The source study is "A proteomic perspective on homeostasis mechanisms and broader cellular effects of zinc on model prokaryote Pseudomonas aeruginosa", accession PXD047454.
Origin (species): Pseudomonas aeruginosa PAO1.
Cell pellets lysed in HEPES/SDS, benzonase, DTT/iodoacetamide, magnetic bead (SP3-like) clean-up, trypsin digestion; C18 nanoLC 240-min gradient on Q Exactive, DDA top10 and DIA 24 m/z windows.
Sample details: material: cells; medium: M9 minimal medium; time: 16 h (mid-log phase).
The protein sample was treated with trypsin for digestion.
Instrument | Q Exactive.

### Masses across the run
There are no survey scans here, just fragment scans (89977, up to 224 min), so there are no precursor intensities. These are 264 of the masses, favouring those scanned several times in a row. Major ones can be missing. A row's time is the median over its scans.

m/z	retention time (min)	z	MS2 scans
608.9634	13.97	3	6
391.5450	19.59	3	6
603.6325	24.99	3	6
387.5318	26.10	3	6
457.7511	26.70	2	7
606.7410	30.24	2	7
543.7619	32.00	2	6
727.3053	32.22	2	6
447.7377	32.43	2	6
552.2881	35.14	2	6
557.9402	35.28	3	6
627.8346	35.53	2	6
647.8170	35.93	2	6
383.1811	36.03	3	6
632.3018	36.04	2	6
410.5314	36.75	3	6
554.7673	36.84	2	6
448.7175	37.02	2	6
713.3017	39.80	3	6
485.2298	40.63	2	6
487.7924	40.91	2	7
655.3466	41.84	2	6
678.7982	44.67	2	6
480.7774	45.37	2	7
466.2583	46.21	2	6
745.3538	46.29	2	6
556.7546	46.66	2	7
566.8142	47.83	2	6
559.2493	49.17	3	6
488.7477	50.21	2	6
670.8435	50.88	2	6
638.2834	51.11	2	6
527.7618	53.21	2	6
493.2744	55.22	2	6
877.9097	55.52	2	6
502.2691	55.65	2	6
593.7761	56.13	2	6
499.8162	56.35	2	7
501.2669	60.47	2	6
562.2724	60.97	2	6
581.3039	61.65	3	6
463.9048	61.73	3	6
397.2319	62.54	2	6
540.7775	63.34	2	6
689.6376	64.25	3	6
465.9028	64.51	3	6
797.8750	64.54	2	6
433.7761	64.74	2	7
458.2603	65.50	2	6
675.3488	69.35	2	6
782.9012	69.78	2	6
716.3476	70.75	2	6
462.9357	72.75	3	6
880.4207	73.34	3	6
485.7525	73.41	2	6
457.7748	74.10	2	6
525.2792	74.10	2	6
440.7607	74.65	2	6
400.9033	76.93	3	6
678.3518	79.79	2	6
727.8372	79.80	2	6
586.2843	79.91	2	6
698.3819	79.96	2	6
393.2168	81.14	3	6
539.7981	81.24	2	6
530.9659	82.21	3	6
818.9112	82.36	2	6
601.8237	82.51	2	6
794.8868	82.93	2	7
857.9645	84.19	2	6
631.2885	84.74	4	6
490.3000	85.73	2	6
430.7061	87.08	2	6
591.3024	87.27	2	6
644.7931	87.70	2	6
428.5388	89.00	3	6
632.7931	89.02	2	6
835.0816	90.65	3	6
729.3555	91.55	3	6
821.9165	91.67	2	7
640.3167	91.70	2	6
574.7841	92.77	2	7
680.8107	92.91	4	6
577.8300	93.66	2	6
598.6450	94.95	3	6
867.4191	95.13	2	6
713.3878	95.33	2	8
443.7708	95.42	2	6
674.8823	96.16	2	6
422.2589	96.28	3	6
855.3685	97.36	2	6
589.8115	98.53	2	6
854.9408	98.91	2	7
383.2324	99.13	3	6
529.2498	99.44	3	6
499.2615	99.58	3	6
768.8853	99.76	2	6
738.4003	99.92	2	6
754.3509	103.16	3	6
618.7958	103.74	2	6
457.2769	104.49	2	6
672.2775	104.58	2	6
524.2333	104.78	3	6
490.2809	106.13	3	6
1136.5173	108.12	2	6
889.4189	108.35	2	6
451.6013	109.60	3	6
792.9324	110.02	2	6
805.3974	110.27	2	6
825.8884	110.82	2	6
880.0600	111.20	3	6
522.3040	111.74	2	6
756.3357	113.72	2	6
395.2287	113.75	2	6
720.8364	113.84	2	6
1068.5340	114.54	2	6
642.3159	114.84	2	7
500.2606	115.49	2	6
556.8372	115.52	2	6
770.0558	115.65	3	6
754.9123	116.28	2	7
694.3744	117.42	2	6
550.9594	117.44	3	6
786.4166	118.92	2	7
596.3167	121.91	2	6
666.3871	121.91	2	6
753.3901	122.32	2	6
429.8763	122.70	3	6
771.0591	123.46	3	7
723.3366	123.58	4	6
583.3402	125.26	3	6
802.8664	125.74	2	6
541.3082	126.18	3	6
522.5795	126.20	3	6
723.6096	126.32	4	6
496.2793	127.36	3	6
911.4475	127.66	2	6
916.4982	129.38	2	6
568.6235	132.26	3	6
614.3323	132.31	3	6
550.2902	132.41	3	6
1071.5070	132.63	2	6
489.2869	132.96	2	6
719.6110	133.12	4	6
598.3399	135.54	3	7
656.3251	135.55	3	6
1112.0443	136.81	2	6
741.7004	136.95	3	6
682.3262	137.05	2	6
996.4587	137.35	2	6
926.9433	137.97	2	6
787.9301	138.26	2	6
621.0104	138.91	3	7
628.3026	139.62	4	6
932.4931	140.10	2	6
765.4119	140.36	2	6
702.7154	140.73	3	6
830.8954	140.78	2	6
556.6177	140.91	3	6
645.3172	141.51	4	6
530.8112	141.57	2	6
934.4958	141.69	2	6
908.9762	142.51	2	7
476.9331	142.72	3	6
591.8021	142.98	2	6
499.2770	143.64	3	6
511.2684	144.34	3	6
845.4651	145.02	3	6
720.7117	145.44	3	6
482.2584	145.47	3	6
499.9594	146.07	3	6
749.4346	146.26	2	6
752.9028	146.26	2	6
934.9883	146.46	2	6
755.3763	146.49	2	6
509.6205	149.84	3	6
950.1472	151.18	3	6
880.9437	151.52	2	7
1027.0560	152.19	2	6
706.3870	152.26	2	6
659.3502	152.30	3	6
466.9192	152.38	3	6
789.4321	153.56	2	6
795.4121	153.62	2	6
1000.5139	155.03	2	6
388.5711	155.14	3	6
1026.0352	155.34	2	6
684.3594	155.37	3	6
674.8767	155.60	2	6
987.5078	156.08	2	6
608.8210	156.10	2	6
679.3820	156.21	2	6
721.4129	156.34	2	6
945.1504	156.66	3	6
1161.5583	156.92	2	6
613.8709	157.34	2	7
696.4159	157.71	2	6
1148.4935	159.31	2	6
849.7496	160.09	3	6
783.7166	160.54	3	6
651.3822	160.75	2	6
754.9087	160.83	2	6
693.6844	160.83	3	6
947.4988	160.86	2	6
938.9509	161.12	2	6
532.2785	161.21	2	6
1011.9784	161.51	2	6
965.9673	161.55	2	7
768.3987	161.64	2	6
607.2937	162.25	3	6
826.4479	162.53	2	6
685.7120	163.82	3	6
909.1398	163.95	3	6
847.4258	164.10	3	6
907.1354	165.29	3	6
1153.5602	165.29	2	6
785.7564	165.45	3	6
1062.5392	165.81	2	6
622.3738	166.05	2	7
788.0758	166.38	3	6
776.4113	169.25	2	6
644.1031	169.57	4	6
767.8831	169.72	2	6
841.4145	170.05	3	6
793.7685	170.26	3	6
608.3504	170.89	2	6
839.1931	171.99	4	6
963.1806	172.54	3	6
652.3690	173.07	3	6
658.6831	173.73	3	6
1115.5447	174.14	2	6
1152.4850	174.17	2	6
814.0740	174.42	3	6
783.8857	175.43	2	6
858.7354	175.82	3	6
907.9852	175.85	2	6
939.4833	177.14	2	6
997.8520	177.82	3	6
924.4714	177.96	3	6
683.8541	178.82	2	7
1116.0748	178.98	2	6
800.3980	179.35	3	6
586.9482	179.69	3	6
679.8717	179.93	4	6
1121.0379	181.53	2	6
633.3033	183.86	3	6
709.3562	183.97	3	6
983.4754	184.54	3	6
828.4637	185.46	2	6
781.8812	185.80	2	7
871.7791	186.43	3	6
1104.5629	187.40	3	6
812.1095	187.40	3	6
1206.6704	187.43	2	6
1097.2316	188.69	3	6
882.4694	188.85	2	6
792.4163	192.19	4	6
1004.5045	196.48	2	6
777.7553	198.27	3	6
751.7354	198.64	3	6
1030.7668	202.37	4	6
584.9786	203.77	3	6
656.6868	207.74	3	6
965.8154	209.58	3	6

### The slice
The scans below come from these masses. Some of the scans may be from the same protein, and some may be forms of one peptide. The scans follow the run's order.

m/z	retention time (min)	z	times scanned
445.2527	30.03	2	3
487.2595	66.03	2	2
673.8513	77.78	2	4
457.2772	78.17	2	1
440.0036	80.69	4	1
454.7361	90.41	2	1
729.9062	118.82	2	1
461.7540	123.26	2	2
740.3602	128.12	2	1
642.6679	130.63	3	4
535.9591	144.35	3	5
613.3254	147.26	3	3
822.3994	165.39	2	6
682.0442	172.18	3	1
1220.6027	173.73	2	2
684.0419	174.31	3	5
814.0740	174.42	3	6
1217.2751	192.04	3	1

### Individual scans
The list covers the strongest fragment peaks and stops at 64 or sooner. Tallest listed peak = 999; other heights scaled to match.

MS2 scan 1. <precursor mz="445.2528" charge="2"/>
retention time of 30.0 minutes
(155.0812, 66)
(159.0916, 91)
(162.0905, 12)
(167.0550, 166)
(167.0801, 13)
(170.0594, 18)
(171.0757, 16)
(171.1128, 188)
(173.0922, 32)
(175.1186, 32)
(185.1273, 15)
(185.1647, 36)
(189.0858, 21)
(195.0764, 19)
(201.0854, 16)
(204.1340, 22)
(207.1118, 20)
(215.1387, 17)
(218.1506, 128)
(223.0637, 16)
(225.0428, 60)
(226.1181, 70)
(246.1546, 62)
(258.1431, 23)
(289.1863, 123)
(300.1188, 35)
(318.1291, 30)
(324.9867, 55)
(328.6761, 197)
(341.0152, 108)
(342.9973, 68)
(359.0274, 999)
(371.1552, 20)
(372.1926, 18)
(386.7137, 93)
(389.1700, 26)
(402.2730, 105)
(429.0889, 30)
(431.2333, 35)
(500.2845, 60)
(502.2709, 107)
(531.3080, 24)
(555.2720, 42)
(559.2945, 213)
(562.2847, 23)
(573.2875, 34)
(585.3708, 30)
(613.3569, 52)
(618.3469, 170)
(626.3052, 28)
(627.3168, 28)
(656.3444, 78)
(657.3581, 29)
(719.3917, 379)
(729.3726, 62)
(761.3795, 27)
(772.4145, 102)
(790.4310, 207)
Annotation: 218.1506 [y2 +AK], 289.1863 [y3 +A], 402.2730 [y4 +L], 531.3080 [y5 +E], 618.3469 [y6 +S], 719.3917 [y7 +T], 790.4310 [y8 +A], 171.1128 [b2 +VA], 772.4145 [y8-H2O], 386.7137 [y8-H2O^2], 300.1188 [int. TSE-H2O], 318.1291 [int. TSE], 389.1700 [int. ATSE]
Candidate sequences: {"VATSELAAK": "firm, 99%"}
Source protein: aconitate hydratase (PA0794, Q9I5E4)

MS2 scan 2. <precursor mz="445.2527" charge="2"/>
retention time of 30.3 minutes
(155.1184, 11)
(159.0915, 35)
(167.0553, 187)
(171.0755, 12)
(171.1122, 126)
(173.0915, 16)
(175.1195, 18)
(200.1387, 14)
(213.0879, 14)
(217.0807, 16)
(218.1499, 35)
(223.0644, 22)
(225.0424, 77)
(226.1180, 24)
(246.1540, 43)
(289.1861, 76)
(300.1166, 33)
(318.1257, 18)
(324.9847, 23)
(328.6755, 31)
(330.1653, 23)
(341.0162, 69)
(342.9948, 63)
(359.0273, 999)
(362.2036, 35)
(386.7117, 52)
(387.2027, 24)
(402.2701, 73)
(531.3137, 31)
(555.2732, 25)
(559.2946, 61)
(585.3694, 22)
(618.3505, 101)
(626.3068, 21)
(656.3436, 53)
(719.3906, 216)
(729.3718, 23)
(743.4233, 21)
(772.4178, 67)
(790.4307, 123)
Same precursor as scan 1 and at about the same time. The peaks in common include scan 1's b2, y2, y3, y4, y5, y6, y7 and y8.
Annotation: 218.1499 [y2 +AK], 289.1861 [y3 +A], 402.2701 [y4 +L], 531.3137 [y5 +E], 618.3505 [y6 +S], 719.3906 [y7 +T], 790.4307 [y8 +A], 171.1122 [b2 +VA], 200.1387 [y2-H2O], 772.4178 [y8-H2O], 386.7117 [y8-H2O^2], 387.2027 [y8-NH3^2], 330.1653 [int. SEL]
Candidate sequences: {"VATSELAAK": "firm, 99%"}
Source protein: aconitate hydratase (PA0794, Q9I5E4)

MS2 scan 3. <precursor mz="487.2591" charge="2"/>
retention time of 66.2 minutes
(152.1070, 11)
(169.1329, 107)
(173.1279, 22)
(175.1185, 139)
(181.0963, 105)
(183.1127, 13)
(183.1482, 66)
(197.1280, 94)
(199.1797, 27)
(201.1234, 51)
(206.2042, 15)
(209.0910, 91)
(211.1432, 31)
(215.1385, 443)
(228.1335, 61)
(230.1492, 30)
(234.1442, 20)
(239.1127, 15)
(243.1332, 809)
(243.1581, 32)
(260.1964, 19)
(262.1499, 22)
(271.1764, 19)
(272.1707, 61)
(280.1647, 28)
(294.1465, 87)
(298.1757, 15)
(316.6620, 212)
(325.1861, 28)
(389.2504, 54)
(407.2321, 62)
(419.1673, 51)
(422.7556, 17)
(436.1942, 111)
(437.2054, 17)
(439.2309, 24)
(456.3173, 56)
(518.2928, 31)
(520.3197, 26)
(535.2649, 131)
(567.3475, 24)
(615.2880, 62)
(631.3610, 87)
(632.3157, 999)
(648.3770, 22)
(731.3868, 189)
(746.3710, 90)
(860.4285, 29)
Annotation: 175.1185 [y1 +R], 436.1942 [y3 +TC[+57.0215]], 535.2649 [y4 +V], 632.3157 [y5 +P], 316.6620 [y5^2], 731.3868 [y6 +V], 860.4285 [y7 +E], 243.1332 [b2 +LE], 419.1673 [y3-NH3], 615.2880 [y5-NH3], 215.1385 [a2], 169.1329 [int. VP-CO], 173.1279 [int. VT-CO], 183.1127 [int. VT-H2O], 197.1280 [int. VP], 201.1234 [int. VT], 280.1647 [int. PVT-H2O], 298.1757 [int. PVT]
Candidate sequences: {"LEVPVTC[+57.0215]R": "firm, 99%"}
Source protein: aconitate hydratase (PA0794, Q9I5E4)

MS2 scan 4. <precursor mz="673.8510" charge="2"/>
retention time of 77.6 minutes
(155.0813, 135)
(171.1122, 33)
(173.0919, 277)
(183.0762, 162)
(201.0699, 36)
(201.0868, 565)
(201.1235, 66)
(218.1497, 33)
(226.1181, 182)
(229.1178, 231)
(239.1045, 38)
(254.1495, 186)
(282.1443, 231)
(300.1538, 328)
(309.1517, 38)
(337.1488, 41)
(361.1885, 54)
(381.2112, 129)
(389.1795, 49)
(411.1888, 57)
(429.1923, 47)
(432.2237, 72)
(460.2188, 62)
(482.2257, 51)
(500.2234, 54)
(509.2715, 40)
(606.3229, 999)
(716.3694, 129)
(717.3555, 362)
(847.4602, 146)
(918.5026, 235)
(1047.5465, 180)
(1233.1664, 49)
Annotation: 218.1497 [y2 +AK], 381.2112 [y3 +Y], 509.2715 [y5 +GA], 606.3229 [y6 +P], 847.4602 [y8 +IQ], 918.5026 [y9 +A], 1047.5465 [y10 +E], 201.0868 [b2 +EA], 300.1538 [b3 +V], 429.1923 [b4 +E], 201.1235 [y2-NH3], 717.3555 [y7-NH3], 183.0762 [b2-H2O], 282.1443 [b3-H2O], 411.1888 [b4-H2O], 482.2257 [b5-H2O], 173.0919 [a2], 155.0813 [int. PG], 171.1122 [int. AV], 226.1181 [int. QP], 229.1178 [int. VE], 389.1795 [int. PGAY], 460.2188 [int. PGAYA]
Candidate sequences: {"EAVEAIQPGAYAK": "firm, 99%"}
Source protein: aconitate hydratase (PA0794, Q9I5E4)

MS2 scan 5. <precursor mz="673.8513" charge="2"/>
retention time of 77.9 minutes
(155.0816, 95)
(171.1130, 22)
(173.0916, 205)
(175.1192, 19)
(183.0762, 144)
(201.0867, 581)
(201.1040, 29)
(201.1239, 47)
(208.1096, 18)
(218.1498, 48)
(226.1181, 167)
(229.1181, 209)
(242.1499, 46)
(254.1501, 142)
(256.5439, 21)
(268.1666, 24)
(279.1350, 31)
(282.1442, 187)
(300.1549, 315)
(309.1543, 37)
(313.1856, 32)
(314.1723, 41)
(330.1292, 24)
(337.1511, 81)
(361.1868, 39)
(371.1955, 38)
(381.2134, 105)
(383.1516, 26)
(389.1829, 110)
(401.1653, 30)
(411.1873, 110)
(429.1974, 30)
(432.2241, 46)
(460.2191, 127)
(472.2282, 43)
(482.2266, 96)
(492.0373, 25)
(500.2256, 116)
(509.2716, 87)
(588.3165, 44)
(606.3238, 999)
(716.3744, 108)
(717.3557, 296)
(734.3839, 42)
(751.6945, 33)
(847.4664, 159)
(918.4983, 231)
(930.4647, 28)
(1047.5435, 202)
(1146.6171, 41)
Same precursor as scan 4 and at about the same time. The peaks in common include that scan's b4, y2, y3, y5, y6, y8, y9 and y10.
Annotation: 218.1498 [y2 +AK], 381.2134 [y3 +Y], 509.2716 [y5 +GA], 606.3238 [y6 +P], 734.3839 [y7 +Q], 847.4664 [y8 +I], 918.4983 [y9 +A], 1047.5435 [y10 +E], 1146.6171 [y11 +V], 201.0867 [b2 +EA], 300.1549 [b3 +V], 429.1974 [b4 +E], 201.1239 [y2-NH3], 717.3557 [y7-NH3], 183.0762 [b2-H2O], 282.1442 [b3-H2O], 411.1873 [b4-H2O], 482.2266 [b5-H2O], 173.0916 [a2], 155.0816 [int. PG], 171.1130 [int. AV], 226.1181 [int. QP], 229.1181 [int. VE], 242.1499 [int. IQ], 313.1856 [int. AIQ], 314.1723 [int. EAI], 389.1829 [int. PGAY], 460.2191 [int. PGAYA]
Candidate sequences: {"EAVEAIQPGAYAK": "firm, 99%"}
Source protein: aconitate hydratase (PA0794, Q9I5E4)

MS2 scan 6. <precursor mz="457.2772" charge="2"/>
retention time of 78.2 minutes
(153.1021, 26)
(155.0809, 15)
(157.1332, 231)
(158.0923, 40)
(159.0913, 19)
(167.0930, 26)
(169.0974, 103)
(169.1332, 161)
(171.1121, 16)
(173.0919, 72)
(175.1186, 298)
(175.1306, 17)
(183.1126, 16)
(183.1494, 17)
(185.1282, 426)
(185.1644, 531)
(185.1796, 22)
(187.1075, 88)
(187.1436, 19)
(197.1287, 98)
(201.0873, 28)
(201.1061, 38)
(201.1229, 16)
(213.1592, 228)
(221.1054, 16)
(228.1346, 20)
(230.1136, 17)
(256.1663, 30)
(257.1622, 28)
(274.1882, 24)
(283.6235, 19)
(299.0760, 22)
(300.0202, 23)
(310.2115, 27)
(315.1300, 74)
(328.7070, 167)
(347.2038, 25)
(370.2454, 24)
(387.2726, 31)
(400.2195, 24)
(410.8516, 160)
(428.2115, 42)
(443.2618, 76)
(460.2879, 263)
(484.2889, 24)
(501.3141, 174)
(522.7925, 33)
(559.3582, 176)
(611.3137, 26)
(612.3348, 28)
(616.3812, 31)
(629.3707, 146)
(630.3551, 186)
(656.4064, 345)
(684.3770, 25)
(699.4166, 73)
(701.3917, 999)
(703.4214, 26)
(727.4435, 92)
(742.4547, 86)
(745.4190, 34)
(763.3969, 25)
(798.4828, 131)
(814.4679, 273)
Annotation: 175.1186 [y1 +R], 274.1882 [y2 +V], 387.2726 [y3 +L], 501.3141 [y4 +N], 630.3551 [y5 +E], 701.3917 [y6 +A], 814.4679 [y7 +L], 213.1592 [b2 +VL], 158.0923 [y1-NH3], 257.1622 [y2-NH3], 370.2454 [y3-NH3], 484.2889 [y4-NH3], 185.1644 [a2], 173.0919 [int. AE-CO], 201.0873 [int. AE], 228.1346 [int. NL], 315.1300 [int. AEN], 428.2115 [int. LAEN]
Candidate sequences: {"VLAENLVR": "firm, 99%"}
Source protein: aconitate hydratase (PA0794, Q9I5E4)
Further peaks fit a co-eluting peptide: LAAPVLTAR, 2+, precursor 456.29. Ions: 185.1282 [b2], 256.1663 [b3], 347.2038 [y3], 460.2879 [y4], 559.3582 [y5], 656.4064 [y6], 727.4435 [y7], 798.4828 [y8]

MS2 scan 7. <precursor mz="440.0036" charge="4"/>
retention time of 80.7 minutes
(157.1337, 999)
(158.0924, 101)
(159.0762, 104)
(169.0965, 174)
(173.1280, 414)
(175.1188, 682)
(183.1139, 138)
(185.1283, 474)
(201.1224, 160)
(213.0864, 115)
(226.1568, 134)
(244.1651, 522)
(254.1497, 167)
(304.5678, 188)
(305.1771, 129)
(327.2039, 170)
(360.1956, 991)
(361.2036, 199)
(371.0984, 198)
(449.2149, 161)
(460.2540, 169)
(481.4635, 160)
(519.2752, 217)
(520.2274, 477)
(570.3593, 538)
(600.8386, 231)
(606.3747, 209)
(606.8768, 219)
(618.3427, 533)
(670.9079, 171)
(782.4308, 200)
Annotation: 244.1651 [y2 +PK], 570.3593 [y5 +PTK], 460.2540 [y8^2 +HPD], 600.8386 [y11^2 +PAI], 185.1283 [b2 +AL], 226.1568 [y2-H2O], 157.1337 [a2], 327.2039 [int. PTK]
Candidate sequences: {"ALLSATPAIHPDPTKPK": "good, 90%"}
Source protein: Di/tripeptide transport ATP-binding protein DppF (dppF, A0A0H2ZH52)

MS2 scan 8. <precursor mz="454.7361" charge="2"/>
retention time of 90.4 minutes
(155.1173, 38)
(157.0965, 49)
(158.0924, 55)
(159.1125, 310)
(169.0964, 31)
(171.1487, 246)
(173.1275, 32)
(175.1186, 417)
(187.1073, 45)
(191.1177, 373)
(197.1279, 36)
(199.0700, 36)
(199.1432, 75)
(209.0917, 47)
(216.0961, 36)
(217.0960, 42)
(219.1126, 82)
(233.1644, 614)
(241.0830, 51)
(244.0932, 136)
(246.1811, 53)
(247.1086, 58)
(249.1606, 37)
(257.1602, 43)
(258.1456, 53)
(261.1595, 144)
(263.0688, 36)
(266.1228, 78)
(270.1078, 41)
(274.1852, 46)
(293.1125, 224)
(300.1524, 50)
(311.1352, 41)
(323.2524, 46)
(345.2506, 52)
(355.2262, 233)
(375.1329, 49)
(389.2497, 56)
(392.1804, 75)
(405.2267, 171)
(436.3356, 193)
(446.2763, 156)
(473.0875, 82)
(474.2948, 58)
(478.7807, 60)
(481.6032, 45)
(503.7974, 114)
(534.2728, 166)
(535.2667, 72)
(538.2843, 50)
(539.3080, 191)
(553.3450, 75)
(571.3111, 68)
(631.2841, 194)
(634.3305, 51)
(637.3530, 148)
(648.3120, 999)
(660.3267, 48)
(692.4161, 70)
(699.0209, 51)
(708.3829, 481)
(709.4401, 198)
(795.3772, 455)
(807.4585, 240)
Annotation: 175.1186 [y1 +R], 274.1852 [y2 +V], 405.2267 [y3 +M], 534.2728 [y4 +E], 648.3120 [y5 +N], 795.3772 [y6 +F], 261.1595 [b2 +LF], 158.0924 [y1-NH3], 257.1602 [y2-NH3], 631.2841 [y5-NH3], 233.1644 [a2], 375.1329 [int. NEM]
Candidate sequences: {"LFNEMVR": "firm, 99%"}
Source protein: aconitate hydratase (PA0794, Q9I5E4)

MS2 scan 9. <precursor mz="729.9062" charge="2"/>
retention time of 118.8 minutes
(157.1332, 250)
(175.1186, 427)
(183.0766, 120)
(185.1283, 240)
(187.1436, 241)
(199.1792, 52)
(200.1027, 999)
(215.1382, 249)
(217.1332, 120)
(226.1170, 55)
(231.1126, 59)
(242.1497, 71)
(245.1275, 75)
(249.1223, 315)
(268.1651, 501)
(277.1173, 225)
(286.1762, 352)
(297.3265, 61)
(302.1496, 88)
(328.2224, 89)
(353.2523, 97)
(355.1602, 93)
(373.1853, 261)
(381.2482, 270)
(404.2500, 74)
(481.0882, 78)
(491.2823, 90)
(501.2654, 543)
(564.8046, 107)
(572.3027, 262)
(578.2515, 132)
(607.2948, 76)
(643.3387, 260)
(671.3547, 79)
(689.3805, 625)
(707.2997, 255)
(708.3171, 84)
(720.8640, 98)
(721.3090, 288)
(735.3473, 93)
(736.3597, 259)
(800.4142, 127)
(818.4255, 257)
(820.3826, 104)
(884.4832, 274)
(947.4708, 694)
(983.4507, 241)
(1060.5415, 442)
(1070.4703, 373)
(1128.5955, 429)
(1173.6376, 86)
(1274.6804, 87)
Annotation: 404.2500 [y4], 491.2823 [y5 +S], 689.3805 [y7 +PT], 818.4255 [y8 +E], 947.4708 [y9 +E], 1173.6376 [y11 +LI], 1274.6804 [y12 +T], 185.1283 [b2 +AL], 286.1762 [b3 +T], 800.4142 [y8-H2O], 268.1651 [b3-H2O], 381.2482 [b4-H2O], 157.1332 [a2], 328.2224 [int. LTL]
Candidate sequences: {"ALTLIEEPTSGSLK": "firm, 99%"}
Source protein: Di/tripeptide transport ATP-binding protein DppF (dppF, A0A0H2ZH52)
Further peaks fit a co-eluting peptide: EFISYIESNSDR, 2+, precursor 730.34. Ions: 175.1186 [y1], 277.1173 [b2], 578.2515 [y5], 707.2997 [y6], 820.3826 [y7], 1070.4703 [y9]

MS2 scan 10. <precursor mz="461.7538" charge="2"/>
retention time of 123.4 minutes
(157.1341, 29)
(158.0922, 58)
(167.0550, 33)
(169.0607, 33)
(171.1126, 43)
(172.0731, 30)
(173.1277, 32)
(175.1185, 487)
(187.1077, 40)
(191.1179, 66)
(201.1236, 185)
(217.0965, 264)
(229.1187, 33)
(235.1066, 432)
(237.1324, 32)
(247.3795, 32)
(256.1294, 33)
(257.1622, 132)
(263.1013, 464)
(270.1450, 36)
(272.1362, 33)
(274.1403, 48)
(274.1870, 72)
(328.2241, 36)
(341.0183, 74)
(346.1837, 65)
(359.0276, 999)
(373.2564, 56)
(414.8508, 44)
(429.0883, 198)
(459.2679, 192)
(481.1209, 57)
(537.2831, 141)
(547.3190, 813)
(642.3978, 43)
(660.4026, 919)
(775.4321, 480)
Annotation: 175.1185 [y1 +R], 274.1870 [y2 +V], 373.2564 [y3 +V], 547.3190 [y5 +SS], 660.4026 [y6 +L], 775.4321 [y7 +D], 263.1013 [b2 +FD], 158.0922 [y1-NH3], 257.1622 [y2-NH3], 642.3978 [y6-H2O], 235.1066 [a2], 173.1277 [int. LS-CO], 187.1077 [int. SV], 201.1236 [int. LS], 229.1187 [int. DL], 256.1294 [int. SSV-H2O], 274.1403 [int. SSV]
Candidate sequences: {"FDLSSVVR": "firm, 99%"}
Source protein: aconitate hydratase (PA0794, Q9I5E4)

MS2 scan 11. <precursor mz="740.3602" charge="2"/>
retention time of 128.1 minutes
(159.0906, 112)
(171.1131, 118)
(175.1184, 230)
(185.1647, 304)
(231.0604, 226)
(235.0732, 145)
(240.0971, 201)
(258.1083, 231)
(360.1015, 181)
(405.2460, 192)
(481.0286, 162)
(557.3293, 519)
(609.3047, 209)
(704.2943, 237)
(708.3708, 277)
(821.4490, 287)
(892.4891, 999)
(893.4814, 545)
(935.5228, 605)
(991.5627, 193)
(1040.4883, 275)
Annotation: 175.1184 [y1 +R], 609.3047 [y5], 708.3708 [y6 +V], 821.4490 [y7 +L], 892.4891 [y8 +A], 991.5627 [y9 +V], 231.0604 [b2 +DD], 360.1015 [b3 +E], 171.1131 [int. VA], 240.0971 [int. EQ-H2O], 258.1083 [int. EQ]
Candidate sequences: {"DDEQVALVEAYAR isolated at M+1": "firm, 99%"}
Source protein: aconitate hydratase (PA0794, Q9I5E4)

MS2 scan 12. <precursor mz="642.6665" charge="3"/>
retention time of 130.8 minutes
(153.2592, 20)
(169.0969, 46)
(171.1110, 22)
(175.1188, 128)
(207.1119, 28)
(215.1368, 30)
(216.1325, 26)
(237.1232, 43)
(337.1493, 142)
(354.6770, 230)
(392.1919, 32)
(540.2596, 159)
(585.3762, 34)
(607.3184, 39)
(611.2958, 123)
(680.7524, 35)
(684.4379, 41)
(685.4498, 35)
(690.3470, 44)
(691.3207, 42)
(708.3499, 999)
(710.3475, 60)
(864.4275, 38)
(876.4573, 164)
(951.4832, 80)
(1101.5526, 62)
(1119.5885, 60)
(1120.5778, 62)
Annotation: 175.1188 [y1 +R], 540.2596 [y4 +SFM], 611.2958 [y5 +A], 708.3499 [y6 +P], 354.6770 [y6^2], 607.3184 [b6], 876.4573 [b9 +TPA], 1119.5885 [b12 +VSG], 691.3207 [y6-NH3], 169.0969 [int. PA], 171.1110 [int. AV]
Candidate sequences: {"AADIVHTPAVSGVPASFMR": "firm, 99%"}
Source protein: Uncharacterized protein (PA0660, Q9I5R1)

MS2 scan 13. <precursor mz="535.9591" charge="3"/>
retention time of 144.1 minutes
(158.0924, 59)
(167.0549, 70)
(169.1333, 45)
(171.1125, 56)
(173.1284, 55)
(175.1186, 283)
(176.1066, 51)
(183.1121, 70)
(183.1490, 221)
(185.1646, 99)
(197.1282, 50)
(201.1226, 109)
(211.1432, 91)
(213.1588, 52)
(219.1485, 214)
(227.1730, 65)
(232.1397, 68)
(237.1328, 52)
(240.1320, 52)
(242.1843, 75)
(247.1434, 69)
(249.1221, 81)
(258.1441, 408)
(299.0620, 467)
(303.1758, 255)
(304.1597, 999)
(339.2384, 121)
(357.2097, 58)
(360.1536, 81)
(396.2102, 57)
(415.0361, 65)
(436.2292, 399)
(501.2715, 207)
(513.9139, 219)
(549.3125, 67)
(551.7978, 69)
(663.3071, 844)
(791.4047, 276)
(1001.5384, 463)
Annotation: none made
Candidate sequences: no peptide assigned

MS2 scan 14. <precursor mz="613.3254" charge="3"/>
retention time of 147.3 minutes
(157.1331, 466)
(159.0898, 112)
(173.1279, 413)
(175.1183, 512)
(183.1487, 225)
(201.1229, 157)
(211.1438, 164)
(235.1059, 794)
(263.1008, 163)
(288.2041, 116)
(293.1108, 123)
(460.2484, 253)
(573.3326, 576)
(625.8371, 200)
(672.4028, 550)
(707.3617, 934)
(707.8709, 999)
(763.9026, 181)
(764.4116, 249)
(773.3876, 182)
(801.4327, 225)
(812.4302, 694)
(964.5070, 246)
Annotation: 175.1183 [y1 +R], 288.2041 [y2 +I], 625.8371 [y10^2], 707.3617 [y11^2 +Y], 763.9026 [y12^2 +L], 812.4302 [y13^2 +P], 159.0898 [W immonium]
Candidate sequences: {"VDPLYAWRPTSTYIR": "good, 90%"}
Source protein: aconitate hydratase (PA0794, Q9I5E4)
Further peaks fit a co-eluting peptide: DFYEVLGVER, 2+, precursor 613.81. Ions: 263.1008 [b2], 460.2484 [y4], 573.3326 [y5], 672.4028 [y6], 964.5070 [y8]

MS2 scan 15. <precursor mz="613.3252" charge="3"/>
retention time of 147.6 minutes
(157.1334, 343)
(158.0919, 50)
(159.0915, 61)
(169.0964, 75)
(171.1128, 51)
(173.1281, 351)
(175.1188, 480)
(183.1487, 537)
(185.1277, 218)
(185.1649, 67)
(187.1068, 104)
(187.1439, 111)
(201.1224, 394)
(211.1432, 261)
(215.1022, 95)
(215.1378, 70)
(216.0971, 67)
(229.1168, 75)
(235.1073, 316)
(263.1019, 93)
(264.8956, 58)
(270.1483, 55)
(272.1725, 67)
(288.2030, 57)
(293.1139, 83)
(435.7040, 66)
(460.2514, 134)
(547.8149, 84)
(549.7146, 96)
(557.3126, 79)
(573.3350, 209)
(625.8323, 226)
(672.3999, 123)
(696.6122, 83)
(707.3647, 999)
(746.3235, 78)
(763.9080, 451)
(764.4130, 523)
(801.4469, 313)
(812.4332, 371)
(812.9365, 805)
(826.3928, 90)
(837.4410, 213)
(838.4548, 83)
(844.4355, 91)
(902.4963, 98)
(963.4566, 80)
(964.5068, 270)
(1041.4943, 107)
Same precursor as scan 14 and at about the same time. Recurring here: that scan's y1, y2, y10^2, y11^2, y12^2 and y13^2.
Annotation: 175.1188 [y1 +R], 288.2030 [y2 +I], 837.4410 [y7], 625.8323 [y10^2 +AWR], 707.3647 [y11^2 +Y], 763.9080 [y12^2 +L], 812.4332 [y13^2 +P], 215.1022 [b2 +VD], 158.0919 [y1-NH3], 187.1068 [a2], 159.0915 [W immonium], 764.4130 [y12^2 M+1]
Candidate sequences: {"VDPLYAWRPTSTYIR": "firm, 99%"}
Source protein: aconitate hydratase (PA0794, Q9I5E4)

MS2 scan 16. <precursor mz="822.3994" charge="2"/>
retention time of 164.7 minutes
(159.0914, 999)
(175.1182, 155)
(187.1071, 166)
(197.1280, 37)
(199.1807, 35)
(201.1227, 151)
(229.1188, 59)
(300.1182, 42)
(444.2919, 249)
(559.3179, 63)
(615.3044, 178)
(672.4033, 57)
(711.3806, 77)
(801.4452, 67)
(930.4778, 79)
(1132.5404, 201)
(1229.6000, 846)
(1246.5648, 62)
Annotation: 175.1182 [y1 +R], 444.2919 [y4 +AVV], 559.3179 [y5 +D], 672.4033 [y6 +I], 801.4452 [y7 +E], 930.4778 [y8 +E], 1132.5404 [y10 +SD], 1229.6000 [y11 +P], 615.3044 [y11^2], 229.1188 [b2 +DL], 201.1227 [a2], 300.1182 [int. PSD], 159.0914 [W immonium]
Candidate sequences: {"DLWPSDEEIDAVVR": "firm, 99%"}
Source protein: aconitate hydratase (PA0794, Q9I5E4)

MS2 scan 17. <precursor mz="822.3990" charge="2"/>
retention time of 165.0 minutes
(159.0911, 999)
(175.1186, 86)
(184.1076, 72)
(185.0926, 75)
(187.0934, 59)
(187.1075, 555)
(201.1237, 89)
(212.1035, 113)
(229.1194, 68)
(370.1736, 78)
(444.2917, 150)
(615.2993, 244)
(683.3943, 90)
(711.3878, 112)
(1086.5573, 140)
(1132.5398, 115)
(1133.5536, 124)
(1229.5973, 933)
The same precursor as scan 16 and at about the same time. The peaks in common include scan 16's b2, y1, y4, y10, y11 and y11^2.
Annotation: 175.1186 [y1 +R], 444.2917 [y4 +AVV], 1132.5398 [y10], 1229.5973 [y11 +P], 615.2993 [y11^2], 229.1194 [b2 +DL], 201.1237 [a2], 185.0926 [int. PS], 159.0911 [W immonium]
Candidate sequences: {"DLWPSDEEIDAVVR": "good, 90%"}
Source protein: aconitate hydratase (PA0794, Q9I5E4)

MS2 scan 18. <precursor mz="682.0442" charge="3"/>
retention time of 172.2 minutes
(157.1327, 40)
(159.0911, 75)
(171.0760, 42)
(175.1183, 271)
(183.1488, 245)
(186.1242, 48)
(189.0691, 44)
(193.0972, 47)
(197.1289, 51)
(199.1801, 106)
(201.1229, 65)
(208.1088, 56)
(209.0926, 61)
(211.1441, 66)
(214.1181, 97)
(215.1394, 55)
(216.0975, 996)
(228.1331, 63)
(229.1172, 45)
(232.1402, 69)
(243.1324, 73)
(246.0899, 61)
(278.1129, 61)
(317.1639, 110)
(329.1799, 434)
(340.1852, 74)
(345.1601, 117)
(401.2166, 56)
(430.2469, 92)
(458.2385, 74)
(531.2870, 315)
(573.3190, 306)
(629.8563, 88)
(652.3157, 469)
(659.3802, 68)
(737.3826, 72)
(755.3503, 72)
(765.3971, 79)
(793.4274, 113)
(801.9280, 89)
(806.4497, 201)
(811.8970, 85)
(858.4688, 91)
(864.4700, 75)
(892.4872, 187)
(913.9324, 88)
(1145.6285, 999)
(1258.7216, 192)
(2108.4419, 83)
Annotation: 175.1183 [y1 +R], 531.2870 [y5], 659.3802 [y6 +K], 806.4497 [y7 +F], 1145.6285 [y10 +PLE], 573.3190 [y10^2], 1258.7216 [y11 +L], 629.8563 [y11^2], 801.9280 [y15^2], 858.4688 [y16^2 +I], 216.0975 [b2 +TN], 329.1799 [b3 +L], 793.4274 [y15-NH3^2], 183.1488 [int. LP-CO], 189.0691 [int. GM], 211.1441 [int. LP], 215.1394 [int. LE-CO], 228.1331 [int. NL], 243.1324 [int. LE], 246.0899 [int. GMG], 340.1852 [int. PLE], 345.1601 [int. GMGV], 430.2469 [int. FKPG]
Candidate sequences: {"TNLIGMGVLPLEFKPGTTR": "firm, 99%"}
Source protein: aconitate hydratase (PA0794, Q9I5E4)

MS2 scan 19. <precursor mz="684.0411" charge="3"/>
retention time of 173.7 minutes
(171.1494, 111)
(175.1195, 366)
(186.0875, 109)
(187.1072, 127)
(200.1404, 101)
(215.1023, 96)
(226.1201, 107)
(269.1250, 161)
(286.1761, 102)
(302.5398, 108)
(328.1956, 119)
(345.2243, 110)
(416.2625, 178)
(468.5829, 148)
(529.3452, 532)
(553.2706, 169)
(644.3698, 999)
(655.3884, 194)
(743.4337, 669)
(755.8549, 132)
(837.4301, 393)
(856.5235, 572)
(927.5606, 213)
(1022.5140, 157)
Annotation: 175.1195 [y1 +R], 345.2243 [y3 +GL], 416.2625 [y4 +A], 529.3452 [y5 +L], 644.3698 [y6 +D], 743.4337 [y7 +V], 856.5235 [y8 +L], 927.5606 [y9 +A], 837.4301 [b7], 1022.5140 [b9 +GQ], 328.1956 [y3-NH3], 655.3884 [y13-NH3^2], 553.2706 [b10-H2O^2], 171.1494 [a2], 186.0875 [int. GQ], 187.1072 [int. VD-CO], 215.1023 [int. VD], 286.1761 [int. TAL]
Candidate sequences: {"VVC[+57.0215]HDILGQTALVDLAGLR": "firm, 99%"}
Source protein: aconitate hydratase (PA0794, Q9I5E4)

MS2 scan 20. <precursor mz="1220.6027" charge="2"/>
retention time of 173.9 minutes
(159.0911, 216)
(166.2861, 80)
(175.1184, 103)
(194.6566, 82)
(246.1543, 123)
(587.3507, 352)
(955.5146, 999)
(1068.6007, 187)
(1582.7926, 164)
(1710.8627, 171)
Annotation: 175.1184 [y1 +R], 246.1543 [y2 +A], 587.3507 [y5 +ELV], 955.5146 [y9], 1068.6007 [y10 +L], 1582.7926 [y15], 1710.8627 [y17 +GA], 159.0911 [W immonium]
Candidate sequences: {"TVWSAGQGAGNIDDLPGVDELVAR": "good, 90%"}
Source protein: Uncharacterized protein (PA0660, Q9I5R1)

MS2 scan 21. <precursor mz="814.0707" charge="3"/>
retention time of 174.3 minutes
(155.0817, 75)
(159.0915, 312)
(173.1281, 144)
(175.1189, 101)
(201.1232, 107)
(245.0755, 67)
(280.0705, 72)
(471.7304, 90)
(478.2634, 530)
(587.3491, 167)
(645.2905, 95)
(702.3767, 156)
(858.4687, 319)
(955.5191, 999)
The same neutral mass as scan 20, in a different charge state and at about the same time. Recurring here: scan 20's y1, y5 and y9.
Annotation: 175.1189 [y1 +R], 587.3491 [y5], 702.3767 [y6 +D], 858.4687 [y8 +GV], 955.5191 [y9 +P], 478.2634 [y9^2], 201.1232 [b2 +TV], 173.1281 [a2], 155.0817 [int. PG], 245.0755 [int. DE], 159.0915 [W immonium]
Candidate sequences: {"TVWSAGQGAGNIDDLPGVDELVAR": "good, 90%"}
Source protein: Uncharacterized protein (PA0660, Q9I5R1)

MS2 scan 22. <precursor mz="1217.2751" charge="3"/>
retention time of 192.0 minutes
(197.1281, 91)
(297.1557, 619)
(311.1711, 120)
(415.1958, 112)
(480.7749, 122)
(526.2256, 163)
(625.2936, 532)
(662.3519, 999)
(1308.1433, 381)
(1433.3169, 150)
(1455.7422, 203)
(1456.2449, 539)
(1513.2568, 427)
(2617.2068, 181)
Annotation: 662.3519 [y6], 1308.1433 [y24^2], 1455.7422 [y27^2 +PVV], 526.2256 [b6], 625.2936 [b7 +V], 197.1281 [int. PV], 297.1557 [int. PAQ], 311.1711 [int. VNP], 1456.2449 [y27^2 M+1]
Candidate sequences: {"GGDPAQVNPVVPVQLIVDHSLAVEC[+57.0215]GGYDPEAFAK isolated at M+1": "tentative, 50%", "GGDPAQVN[+0.9840]PVVPVQLIVDHSLAVEC[+57.0215]GGYDPEAFAK": "speculative, 10%"}
Deamidation and a 13C precursor both add about 1 Da.
Source protein: aconitate hydratase (PA0794, Q9I5E4), if the peptide is right

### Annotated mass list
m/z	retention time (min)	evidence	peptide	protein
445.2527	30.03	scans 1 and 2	VATSELAAK	aconitate hydratase (Q9I5E4)
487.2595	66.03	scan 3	LEVPVTC[+57.0215]R	aconitate hydratase (Q9I5E4)
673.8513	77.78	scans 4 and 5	EAVEAIQPGAYAK	aconitate hydratase (Q9I5E4)
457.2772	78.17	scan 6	VLAENLVR	aconitate hydratase (Q9I5E4)
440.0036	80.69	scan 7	ALLSATPAIHPDPTKPK	dppF
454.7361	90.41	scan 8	LFNEMVR	aconitate hydratase (Q9I5E4)
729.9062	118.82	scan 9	ALTLIEEPTSGSLK	dppF
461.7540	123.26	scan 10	FDLSSVVR	aconitate hydratase (Q9I5E4)
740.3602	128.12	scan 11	DDEQVALVEAYAR isolated at M+1	aconitate hydratase (Q9I5E4)
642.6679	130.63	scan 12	AADIVHTPAVSGVPASFMR	Uncharacterized protein (Q9I5R1)
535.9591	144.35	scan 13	unassigned	-
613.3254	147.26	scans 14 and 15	VDPLYAWRPTSTYIR	aconitate hydratase (Q9I5E4)
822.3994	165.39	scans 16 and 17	DLWPSDEEIDAVVR	aconitate hydratase (Q9I5E4)
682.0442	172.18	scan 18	TNLIGMGVLPLEFKPGTTR	aconitate hydratase (Q9I5E4)
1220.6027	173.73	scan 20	TVWSAGQGAGNIDDLPGVDELVAR	Uncharacterized protein (Q9I5R1)
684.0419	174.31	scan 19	VVC[+57.0215]HDILGQTALVDLAGLR	aconitate hydratase (Q9I5E4)
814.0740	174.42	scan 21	TVWSAGQGAGNIDDLPGVDELVAR	Uncharacterized protein (Q9I5R1)
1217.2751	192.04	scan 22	GGDPAQVNPVVPVQLIVDHSLAVEC[+57.0215]GGYDPEAFAK isolated at M+1 (uncertain)	aconitate hydratase (Q9I5E4), if the peptide is right

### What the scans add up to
- Scans 1, 2, 3, 4, 5, 6, 8, 10, 11, 14, 15, 16, 17, 18 and 19: 11 peptides of aconitate hydratase (PA0794, Q9I5E4). These scans cover residues 21-33, 40-47, 77-95, 321-333, 353-360, 372-380, 561-574, 600-614, 696-702, 779-797 and 832-839 of its 868 residues. Scan 22 may belong here too.
- Scans 7 and 9: 2 peptides of Di/tripeptide transport ATP-binding protein DppF (dppF, A0A0H2ZH52). These scans cover residues 59-72 and 252-268 of its 323 residues.
- Scans 12, 20 and 21: 2 peptides of Uncharacterized protein (PA0660, Q9I5R1). These scans cover residues 223-241 and 278-301 of its 322 residues.